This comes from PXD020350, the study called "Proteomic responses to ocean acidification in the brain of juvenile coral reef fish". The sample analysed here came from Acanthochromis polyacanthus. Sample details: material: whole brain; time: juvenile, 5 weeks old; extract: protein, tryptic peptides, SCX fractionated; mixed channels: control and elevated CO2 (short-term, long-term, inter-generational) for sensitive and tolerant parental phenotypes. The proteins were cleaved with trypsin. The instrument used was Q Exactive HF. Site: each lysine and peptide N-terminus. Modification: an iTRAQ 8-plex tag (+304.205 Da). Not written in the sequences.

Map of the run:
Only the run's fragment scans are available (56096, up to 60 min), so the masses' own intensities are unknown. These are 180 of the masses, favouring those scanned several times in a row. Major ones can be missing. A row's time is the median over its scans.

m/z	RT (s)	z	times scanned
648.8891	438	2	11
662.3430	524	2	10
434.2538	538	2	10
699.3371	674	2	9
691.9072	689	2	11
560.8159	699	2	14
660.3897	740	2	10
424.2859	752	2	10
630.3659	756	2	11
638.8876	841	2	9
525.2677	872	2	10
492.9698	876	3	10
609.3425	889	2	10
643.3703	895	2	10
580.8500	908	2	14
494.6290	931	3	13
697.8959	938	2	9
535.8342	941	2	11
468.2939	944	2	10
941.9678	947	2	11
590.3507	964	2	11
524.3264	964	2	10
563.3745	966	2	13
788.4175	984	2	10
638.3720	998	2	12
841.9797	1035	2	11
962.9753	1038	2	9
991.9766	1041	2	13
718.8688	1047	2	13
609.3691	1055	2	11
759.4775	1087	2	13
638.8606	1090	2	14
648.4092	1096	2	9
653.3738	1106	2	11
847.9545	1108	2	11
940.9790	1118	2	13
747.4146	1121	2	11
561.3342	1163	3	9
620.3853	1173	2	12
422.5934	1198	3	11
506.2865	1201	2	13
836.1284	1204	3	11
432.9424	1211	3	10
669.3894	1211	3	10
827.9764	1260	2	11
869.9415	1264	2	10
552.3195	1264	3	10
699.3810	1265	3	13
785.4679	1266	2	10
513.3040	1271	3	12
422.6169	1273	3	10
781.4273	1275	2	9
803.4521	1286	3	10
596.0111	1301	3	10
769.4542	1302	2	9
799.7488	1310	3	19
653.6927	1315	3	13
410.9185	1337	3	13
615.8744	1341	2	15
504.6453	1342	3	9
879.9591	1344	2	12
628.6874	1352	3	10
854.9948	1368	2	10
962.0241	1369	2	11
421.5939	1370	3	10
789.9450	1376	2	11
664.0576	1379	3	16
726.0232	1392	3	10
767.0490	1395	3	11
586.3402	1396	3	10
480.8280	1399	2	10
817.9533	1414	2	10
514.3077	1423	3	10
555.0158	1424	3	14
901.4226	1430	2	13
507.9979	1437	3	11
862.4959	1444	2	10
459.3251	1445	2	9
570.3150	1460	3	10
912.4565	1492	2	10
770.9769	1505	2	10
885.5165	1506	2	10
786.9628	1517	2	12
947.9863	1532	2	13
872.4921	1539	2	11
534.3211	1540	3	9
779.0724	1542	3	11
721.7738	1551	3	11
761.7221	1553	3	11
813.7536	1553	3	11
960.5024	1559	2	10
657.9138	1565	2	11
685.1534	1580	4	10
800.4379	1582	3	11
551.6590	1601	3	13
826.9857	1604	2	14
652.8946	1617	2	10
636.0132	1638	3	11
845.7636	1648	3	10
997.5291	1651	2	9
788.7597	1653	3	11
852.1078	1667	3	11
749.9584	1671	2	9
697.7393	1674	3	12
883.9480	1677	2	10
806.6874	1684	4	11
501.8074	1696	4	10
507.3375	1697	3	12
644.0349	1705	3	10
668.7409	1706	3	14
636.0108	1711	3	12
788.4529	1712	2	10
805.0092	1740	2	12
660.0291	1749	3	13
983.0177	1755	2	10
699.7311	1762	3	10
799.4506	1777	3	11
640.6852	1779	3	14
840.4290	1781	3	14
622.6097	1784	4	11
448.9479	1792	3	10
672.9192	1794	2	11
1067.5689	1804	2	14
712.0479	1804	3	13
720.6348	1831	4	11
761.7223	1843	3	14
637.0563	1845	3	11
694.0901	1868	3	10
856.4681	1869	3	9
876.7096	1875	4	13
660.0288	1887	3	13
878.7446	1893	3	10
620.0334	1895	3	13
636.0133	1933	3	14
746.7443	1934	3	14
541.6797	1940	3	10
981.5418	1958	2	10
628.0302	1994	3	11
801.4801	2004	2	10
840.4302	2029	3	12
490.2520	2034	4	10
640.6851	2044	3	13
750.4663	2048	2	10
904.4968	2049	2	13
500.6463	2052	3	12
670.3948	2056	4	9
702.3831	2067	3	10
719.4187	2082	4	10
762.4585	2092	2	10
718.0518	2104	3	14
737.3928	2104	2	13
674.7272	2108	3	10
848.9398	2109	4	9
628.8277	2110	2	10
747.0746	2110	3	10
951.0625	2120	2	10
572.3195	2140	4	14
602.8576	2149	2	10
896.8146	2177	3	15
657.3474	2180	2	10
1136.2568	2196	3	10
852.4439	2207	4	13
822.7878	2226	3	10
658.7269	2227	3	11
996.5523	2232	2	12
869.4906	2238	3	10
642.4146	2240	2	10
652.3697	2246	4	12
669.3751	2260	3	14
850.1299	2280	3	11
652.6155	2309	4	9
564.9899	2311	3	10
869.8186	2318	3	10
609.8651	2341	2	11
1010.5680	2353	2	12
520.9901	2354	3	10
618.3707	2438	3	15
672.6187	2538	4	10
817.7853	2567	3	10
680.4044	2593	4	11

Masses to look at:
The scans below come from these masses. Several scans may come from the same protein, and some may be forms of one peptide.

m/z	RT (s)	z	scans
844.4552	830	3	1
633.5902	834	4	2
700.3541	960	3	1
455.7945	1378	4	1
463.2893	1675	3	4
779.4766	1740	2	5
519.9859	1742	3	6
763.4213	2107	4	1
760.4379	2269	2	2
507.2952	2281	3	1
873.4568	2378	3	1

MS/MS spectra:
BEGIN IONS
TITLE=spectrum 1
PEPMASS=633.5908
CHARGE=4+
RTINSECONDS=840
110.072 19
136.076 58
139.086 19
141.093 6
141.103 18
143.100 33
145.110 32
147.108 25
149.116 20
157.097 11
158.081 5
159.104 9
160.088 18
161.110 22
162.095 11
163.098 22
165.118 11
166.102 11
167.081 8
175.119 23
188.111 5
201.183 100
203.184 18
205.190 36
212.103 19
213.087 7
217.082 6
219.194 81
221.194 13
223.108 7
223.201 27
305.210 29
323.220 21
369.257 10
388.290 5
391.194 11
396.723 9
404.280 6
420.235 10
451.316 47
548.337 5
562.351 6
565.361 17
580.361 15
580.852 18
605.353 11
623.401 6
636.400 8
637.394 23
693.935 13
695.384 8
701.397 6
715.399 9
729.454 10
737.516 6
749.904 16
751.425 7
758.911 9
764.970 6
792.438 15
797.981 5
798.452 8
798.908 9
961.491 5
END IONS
Proposed peptide: KTGQADGYSYTDANK - 0.99
Peak annotations:
immonium Y 136.076
whole tag 305.210
b1²⁺ 369.257
y1 451.316
y2-NH3 548.337
y2 565.361
b6²⁺ 605.353
y3 636.400
b8²⁺ 715.399
b1 737.516
b9-H2O²⁺ 749.904
y4 751.425
b9²⁺ 758.911

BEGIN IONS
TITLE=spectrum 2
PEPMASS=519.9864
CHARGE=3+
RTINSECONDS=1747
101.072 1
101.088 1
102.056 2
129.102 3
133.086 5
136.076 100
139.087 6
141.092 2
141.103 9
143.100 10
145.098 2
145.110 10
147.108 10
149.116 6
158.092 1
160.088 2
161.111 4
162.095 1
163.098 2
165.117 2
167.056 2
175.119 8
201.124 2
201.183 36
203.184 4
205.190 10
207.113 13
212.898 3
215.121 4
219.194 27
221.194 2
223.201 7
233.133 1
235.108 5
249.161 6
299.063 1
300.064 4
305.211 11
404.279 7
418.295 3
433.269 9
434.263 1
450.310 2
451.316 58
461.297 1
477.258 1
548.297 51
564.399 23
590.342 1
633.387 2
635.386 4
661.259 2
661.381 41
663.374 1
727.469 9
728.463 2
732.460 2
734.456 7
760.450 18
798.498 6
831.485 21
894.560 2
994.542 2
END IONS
Proposed peptide: QDLVAYLK - 0.99
Peak annotations:
immonium Q 101.072
immonium Y 136.076
int. AY-CO 207.113
int. AY 235.108
whole tag 305.211
b1 433.269
y1 451.316
b2 548.297
y2 564.399
a3 633.387
b3 661.381
y3 727.469
b4 760.450
y4 798.498
b5 831.485
b6 994.542

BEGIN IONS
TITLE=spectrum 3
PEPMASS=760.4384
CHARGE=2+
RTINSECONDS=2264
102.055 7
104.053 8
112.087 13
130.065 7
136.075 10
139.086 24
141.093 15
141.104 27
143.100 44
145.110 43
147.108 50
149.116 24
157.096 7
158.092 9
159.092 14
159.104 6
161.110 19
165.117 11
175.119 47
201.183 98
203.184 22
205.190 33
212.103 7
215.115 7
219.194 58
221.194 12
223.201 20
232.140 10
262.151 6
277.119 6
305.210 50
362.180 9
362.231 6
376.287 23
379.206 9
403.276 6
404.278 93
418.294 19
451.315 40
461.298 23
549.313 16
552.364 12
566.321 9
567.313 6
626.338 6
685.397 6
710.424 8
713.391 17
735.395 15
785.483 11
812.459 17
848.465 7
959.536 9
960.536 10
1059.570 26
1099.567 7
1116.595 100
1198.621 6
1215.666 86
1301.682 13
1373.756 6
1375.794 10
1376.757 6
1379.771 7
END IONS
Proposed peptide: VGPNLWGLFGR - 0.99
Peak annotations:
immonium R-NH3 112.087
y1-NH3 158.092
immonium W 159.092
y1 175.119
y2-NH3 215.115
y2 232.140
whole tag 305.210
y3-NH3 362.180
a1 376.287
y3 379.206
b1 404.278
b2 461.298
y5 549.313
y6 735.395
b5 785.483
y7 848.465
y9 1059.570
y10-NH3 1099.567
y10 1116.595

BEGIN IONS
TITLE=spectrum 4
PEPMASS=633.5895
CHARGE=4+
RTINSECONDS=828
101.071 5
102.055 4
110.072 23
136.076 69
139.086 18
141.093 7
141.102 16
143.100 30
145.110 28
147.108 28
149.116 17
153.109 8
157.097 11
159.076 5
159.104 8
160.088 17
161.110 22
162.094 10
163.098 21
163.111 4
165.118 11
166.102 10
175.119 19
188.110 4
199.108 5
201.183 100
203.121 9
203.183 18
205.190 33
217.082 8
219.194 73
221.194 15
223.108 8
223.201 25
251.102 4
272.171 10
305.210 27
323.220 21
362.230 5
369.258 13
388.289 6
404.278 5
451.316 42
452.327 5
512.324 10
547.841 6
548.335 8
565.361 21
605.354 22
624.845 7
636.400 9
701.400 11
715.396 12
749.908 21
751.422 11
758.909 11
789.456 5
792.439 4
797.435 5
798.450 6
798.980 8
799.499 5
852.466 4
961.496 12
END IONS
The same precursor as scan 1 and at about the same time. Recurring here: that scan's b1²⁺, b6²⁺, b8²⁺, b9²⁺, y1, y2, y3 and y4.
Proposed peptide: KTGQADGYSYTDANK - 0.99
Peak annotations:
immonium Q 101.071
immonium Y 136.076
whole tag 305.210
b1²⁺ 369.258
y1 451.316
b4²⁺ 512.324
b5²⁺ 547.841
y2-NH3 548.335
y2 565.361
b6²⁺ 605.354
y3 636.400
b8²⁺ 715.396
b9-H2O²⁺ 749.908
y4 751.422
b9²⁺ 758.909
y5 852.466

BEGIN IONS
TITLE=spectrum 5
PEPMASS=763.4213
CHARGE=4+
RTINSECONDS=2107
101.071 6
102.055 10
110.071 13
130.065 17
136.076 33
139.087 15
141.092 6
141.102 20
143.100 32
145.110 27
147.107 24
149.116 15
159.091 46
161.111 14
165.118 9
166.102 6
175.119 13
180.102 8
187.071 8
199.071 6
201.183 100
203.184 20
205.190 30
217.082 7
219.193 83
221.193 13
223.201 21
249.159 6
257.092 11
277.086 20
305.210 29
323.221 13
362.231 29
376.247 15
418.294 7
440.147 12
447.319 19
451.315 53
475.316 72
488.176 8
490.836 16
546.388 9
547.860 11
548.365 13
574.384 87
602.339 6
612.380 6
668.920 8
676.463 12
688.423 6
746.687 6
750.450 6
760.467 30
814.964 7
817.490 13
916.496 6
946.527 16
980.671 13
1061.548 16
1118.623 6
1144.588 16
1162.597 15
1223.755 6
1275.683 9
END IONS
Proposed peptide: GIVWGEDTLM[+15.9949]EYLENPKK - 0.99
Peak annotations:
immonium E 102.055
immonium Y 136.076
immonium W 159.091
int. GE 187.071
int. DT-H2O 199.071
int. DT 217.082
int. M[+15.9949]E 277.086
whole tag 305.210
b1 362.231
int. M[+15.9949]EY 440.147
a2 447.319
y1 451.315
b2 475.316
int. WGED 488.176
y3²⁺ 490.836
a3 546.388
y4²⁺ 547.860
y4²⁺ isotope 548.365
b3 574.384
y5²⁺ 612.380
y6²⁺ 668.920
y7²⁺ 750.450
b4 760.467
y8²⁺ 814.964
b5 817.490
b6 946.527
y3 980.671
b7 1061.548
b8-H2O 1144.588
b8 1162.597
y5 1223.755
b9 1275.683

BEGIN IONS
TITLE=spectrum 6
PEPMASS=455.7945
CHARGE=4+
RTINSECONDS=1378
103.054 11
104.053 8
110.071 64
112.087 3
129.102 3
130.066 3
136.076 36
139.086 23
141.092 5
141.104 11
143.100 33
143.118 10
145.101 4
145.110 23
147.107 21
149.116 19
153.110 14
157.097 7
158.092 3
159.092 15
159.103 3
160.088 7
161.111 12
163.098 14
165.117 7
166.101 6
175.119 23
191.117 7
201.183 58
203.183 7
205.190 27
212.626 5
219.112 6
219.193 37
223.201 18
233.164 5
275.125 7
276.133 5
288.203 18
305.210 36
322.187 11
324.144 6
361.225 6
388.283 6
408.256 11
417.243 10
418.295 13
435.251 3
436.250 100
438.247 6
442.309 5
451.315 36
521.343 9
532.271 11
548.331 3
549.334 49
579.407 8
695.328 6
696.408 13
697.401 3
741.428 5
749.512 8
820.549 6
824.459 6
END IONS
Proposed peptide: MIFAGIKK - 0.99
Peak annotations:
immonium M 104.053
int. FAG 276.133
whole tag 305.210
a1 408.256
b1 436.250
y2²⁺ 442.309
y1 451.315
a2 521.343
b2 549.334
b3 696.408
b5 824.459

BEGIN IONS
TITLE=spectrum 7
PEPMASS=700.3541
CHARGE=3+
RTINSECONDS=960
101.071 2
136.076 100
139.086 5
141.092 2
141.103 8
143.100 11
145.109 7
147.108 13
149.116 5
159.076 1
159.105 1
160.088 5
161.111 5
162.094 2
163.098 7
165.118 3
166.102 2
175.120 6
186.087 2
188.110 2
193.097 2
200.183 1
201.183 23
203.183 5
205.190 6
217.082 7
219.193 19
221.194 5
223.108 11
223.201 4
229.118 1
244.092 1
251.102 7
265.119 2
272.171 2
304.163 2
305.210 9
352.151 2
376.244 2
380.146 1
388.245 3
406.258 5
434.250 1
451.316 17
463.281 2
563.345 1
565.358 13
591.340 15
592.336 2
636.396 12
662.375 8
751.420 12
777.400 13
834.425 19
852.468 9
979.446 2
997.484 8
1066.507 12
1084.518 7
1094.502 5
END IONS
Compared with scan 4, this peptide measures about 432.29 Da lighter. The peaks in common include scan 4's y1, y2, y3, y4 and y5.
Proposed peptide: TGQADGYSYTDANK - 0.99
Peak annotations:
immonium Q 101.071
immonium Y 136.076
int. GQ 186.087
int. TD 217.082
int. YS-CO 223.108
int. ADG 244.092
int. YS 251.102
int. YT 265.119
whole tag 305.210
int. SYT 352.151
int. YTD 380.146
b1 406.258
y1 451.316
b2 463.281
a3 563.345
y2 565.358
b3 591.340
y3 636.396
b4 662.375
y4 751.420
b5 777.400
b6 834.425
y5 852.468
b7 997.484
b8-H2O 1066.507
b8 1084.518

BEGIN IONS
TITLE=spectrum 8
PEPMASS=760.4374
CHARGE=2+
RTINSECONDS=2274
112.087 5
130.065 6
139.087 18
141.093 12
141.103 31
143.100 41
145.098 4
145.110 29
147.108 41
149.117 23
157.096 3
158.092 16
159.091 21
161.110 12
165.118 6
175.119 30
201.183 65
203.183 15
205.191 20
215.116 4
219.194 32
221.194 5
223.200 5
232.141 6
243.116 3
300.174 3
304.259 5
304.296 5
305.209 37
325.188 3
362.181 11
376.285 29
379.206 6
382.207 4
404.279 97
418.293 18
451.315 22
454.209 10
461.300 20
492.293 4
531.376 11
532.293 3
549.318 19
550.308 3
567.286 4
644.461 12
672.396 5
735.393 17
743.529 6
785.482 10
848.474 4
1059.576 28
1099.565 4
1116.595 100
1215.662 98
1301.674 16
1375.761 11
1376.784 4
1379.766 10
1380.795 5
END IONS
The same precursor as scan 3 and at about the same time. Recurring here: that scan's y1, y2, y3, y5, y6, y7, y9 and y10.
Proposed peptide: VGPNLWGLFGR - 0.99
Peak annotations:
immonium R-NH3 112.087
y1-NH3 158.092
immonium W 159.091
y1 175.119
y2-NH3 215.116
y2 232.141
int. PNL 325.188
y3-NH3 362.181
a1 376.285
y3 379.206
int. GPNL 382.207
b1 404.279
b2 461.300
y4 492.293
y5-NH3 532.293
y5 549.318
b4 672.396
y6 735.393
b5 785.482
y7 848.474
y9 1059.576
y10-NH3 1099.565
y10 1116.595

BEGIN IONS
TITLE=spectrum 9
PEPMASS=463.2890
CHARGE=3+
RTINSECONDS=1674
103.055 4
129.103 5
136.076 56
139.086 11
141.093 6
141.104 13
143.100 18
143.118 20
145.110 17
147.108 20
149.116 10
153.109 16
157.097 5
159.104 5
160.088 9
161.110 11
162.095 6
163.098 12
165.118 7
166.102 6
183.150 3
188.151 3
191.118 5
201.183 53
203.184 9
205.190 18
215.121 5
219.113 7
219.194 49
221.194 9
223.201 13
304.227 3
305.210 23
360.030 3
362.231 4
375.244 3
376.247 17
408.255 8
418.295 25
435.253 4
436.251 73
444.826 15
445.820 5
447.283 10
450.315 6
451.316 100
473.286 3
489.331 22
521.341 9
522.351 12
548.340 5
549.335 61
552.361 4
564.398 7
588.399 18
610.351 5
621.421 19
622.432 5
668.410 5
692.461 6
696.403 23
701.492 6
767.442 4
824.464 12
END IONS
Relative to scan 6, this peptide measures about 432.30 Da lighter. Recurring here: scan 6's b1, b2, b3, b5 and y1.
Proposed peptide: MIFAGIK - 0.99
Peak annotations:
whole tag 305.210
a1 408.255
b1 436.251
y1 451.316
a2 521.341
b2 549.335
y2 564.398
y3 621.421
a3 668.410
y4 692.461
b3 696.403
b4 767.442
b5 824.464

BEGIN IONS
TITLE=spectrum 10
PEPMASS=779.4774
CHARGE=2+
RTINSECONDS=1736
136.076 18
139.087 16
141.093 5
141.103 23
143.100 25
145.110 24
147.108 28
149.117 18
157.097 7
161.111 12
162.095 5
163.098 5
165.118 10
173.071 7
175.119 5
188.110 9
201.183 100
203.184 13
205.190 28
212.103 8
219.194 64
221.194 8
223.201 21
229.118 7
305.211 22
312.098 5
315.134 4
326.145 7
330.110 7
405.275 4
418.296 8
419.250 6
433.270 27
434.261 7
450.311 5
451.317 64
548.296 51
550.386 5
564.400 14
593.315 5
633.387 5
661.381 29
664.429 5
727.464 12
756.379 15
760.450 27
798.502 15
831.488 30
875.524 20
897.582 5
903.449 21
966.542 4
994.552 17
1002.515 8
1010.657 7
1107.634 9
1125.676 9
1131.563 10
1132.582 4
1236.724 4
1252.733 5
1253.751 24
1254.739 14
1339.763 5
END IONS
Same neutral mass as scan 2, in a different charge state and at about the same time. The peaks in common include scan 2's b3, b4, b5, b6, y1, y2, y3 and y4.
Proposed peptide: QDLVAYLK - 0.99
Peak annotations:
immonium Y 136.076
whole tag 305.211
a1 405.275
b1 433.270
y1 451.317
b2 548.296
y2 564.400
a3 633.387
b3 661.381
y3 727.464
b4 760.450
y4 798.502
b5 831.488
y5 897.582
b6 994.552
y6 1010.657
b7 1107.634
y7 1125.676

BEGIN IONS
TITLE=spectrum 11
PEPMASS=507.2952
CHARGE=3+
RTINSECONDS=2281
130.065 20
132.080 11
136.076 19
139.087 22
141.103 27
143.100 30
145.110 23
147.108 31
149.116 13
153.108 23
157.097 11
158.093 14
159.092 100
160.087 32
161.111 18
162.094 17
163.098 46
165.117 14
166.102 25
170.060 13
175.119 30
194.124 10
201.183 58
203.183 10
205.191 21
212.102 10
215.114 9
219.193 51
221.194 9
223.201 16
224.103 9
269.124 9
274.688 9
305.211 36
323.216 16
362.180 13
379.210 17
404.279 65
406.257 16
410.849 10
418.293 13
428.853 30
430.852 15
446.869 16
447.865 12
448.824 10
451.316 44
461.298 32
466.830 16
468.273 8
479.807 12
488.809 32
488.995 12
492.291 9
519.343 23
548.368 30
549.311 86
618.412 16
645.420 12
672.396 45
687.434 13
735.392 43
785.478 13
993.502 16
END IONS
The same neutral mass as scan 3, in a different charge state and at about the same time. Shared peaks include scan 3's b1, b2, b5, y1, y3, y5 and y6.
Proposed peptide: VGPNLWGLFGR - 0.99
Peak annotations:
y1-NH3 158.093
immonium W 159.092
y1 175.119
y2-NH3 215.114
int. GPN 269.124
whole tag 305.211
y3-NH3 362.180
y3 379.210
b1 404.279
b2 461.298
y4 492.291
y5 549.311
b4 672.396
y6 735.392
b5 785.478

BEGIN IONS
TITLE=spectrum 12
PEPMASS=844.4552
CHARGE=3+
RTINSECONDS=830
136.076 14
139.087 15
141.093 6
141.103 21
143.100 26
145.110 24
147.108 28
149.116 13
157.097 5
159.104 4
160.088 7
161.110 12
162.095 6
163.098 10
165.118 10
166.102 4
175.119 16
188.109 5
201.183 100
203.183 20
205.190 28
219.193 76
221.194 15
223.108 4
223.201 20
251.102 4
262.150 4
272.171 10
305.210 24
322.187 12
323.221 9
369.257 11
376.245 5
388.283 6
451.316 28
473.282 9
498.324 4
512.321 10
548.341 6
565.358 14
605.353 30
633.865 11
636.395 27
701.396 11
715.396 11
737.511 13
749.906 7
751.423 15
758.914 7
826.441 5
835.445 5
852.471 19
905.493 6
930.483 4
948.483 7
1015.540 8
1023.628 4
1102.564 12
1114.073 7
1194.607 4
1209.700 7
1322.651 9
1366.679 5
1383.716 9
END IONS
The same neutral mass as scan 1, at another charge and at about the same time. Recurring here: scan 1's b1²⁺, b6²⁺, b8²⁺, b9²⁺, y1, y2, y3 and y4.
Proposed peptide: KTGQADGYSYTDANK - 0.99
Peak annotations:
immonium Y 136.076
whole tag 305.210
b1²⁺ 369.257
y1 451.316
b4²⁺ 512.321
y2 565.358
b6²⁺ 605.353
b7²⁺ 633.865
y3 636.395
b8²⁺ 715.396
b1 737.511
b9-H2O²⁺ 749.906
y4 751.423
b9²⁺ 758.914
y5-NH3 835.445
y5 852.471
b12²⁺ 948.483
y6 1015.540
b4 1023.628
y7 1102.564
b6 1209.700
y9 1322.651

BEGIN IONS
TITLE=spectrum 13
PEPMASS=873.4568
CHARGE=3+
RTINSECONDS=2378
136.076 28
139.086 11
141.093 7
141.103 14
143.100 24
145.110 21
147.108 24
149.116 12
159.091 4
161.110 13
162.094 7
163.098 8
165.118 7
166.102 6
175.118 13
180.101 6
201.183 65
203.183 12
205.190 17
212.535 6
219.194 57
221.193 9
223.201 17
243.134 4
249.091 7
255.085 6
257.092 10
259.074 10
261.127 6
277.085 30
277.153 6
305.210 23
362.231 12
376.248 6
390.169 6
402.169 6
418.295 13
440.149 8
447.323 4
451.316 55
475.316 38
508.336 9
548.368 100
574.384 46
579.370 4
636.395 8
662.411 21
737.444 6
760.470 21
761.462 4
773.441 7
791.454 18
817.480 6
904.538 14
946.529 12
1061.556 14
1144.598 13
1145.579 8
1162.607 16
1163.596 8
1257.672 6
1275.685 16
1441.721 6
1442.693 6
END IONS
Against scan 5, the neutral mass is about 432.31 Da lighter. The peaks in common include that scan's b3, b4, b5, b6, b7, b8, b9 and y1. Shifted by that mass: that scan's y3 to 548.368 (y2 here), y5 to 791.454 (y4 here).
Proposed peptide: GIVWGEDTLM[+15.9949]EYLENPK - 0.99
Peak annotations:
immonium Y 136.076
immonium W 159.091
int. LE 243.134
int. M[+15.9949]E-CO 249.091
int. M[+15.9949]E-H2O 259.074
int. LM[+15.9949] 261.127
int. M[+15.9949]E 277.085
int. YL 277.153
whole tag 305.210
b1 362.231
int. LM[+15.9949]E 390.169
int. M[+15.9949]EY 440.149
a2 447.323
y1 451.316
b2 475.316
y2 548.368
b3 574.384
y3 662.411
b4 760.470
y4-H2O 773.441
y4 791.454
b5 817.480
y5 904.538
b6 946.529
b7 1061.556
b8-H2O 1144.598
b8 1162.607
b9-H2O 1257.672
b9 1275.685

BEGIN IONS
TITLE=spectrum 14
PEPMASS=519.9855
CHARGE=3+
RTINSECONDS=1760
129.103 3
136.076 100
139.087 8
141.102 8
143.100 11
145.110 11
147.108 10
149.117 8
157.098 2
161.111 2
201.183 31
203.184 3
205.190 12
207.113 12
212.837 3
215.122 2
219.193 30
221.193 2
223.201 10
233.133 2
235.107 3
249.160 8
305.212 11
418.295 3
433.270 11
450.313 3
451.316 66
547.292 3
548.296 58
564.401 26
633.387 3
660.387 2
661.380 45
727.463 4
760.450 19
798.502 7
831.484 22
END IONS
Same precursor as scan 2 and at about the same time. The peaks in common include that scan's b2, b3, b4, b5, y1, y2, y3 and y4.
Proposed peptide: QDLVAYLK - 0.99
Peak annotations:
immonium Y 136.076
int. AY-CO 207.113
int. AY 235.107
whole tag 305.212
b1 433.270
y1 451.316
b2 548.296
y2 564.401
a3 633.387
b3 661.380
y3 727.463
b4 760.450
y4 798.502
b5 831.484

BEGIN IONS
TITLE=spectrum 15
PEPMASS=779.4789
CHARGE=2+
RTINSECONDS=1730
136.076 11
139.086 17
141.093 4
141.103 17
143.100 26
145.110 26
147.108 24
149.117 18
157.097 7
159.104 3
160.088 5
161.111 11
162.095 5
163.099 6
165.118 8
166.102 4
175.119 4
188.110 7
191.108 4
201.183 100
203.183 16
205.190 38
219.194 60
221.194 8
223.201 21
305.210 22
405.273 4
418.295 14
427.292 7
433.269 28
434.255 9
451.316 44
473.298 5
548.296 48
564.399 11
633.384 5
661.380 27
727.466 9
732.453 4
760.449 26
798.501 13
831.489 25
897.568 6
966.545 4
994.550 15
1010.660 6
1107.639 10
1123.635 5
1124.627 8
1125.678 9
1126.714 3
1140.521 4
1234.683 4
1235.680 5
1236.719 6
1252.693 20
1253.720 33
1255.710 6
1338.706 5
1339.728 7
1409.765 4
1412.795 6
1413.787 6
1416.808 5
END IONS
Same precursor as scan 10 and at about the same time. Shared peaks include that scan's b7, y1, y2, y3, y4, y5, y6 and y7.
Proposed peptide: QDLVAYLK - 0.99
Peak annotations:
immonium Y 136.076
whole tag 305.210
a1 405.273
b1 433.269
y1 451.316
b2 548.296
y2 564.399
a3 633.384
b3 661.380
y3 727.466
a4 732.453
b4 760.449
y4 798.501
b5 831.489
y5 897.568
b6 994.550
y6 1010.660
b7 1107.639
y7 1125.678

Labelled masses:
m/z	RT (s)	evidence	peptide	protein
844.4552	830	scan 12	KTGQADGYSYTDANK	Cytochrome c (A0A3Q1ETE0)
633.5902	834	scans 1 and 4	KTGQADGYSYTDANK	Cytochrome c (A0A3Q1ETE0)
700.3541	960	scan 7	TGQADGYSYTDANK	Cytochrome c (A0A3Q1ETE0)
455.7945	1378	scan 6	MIFAGIKK	Cytochrome c (A0A3Q1ETE0)
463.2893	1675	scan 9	MIFAGIK	Cytochrome c (A0A3Q1ETE0)
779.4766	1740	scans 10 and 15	QDLVAYLK	Cytochrome c (A0A3Q1ETE0)
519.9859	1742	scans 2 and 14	QDLVAYLK	Cytochrome c (A0A3Q1ETE0)
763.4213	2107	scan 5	GIVWGEDTLM[+15.9949]EYLENPKK	Cytochrome c (A0A3Q1ETE0)
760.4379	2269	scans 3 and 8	VGPNLWGLFGR	Cytochrome c (A0A3Q1ETE0)
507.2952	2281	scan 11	VGPNLWGLFGR	Cytochrome c (A0A3Q1ETE0)
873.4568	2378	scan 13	GIVWGEDTLM[+15.9949]EYLENPK	Cytochrome c (A0A3Q1ETE0)

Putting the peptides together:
- Scans 1, 2, 3, 4, 5, 6, 7, 8, 9, 10, 11, 12, 13, 14 and 15: 8 peptides of Cytochrome c (A0A3Q1ETE0). These scans cover residues 29-54, 57-74, 81-88 and 93-100 of its 104 residues.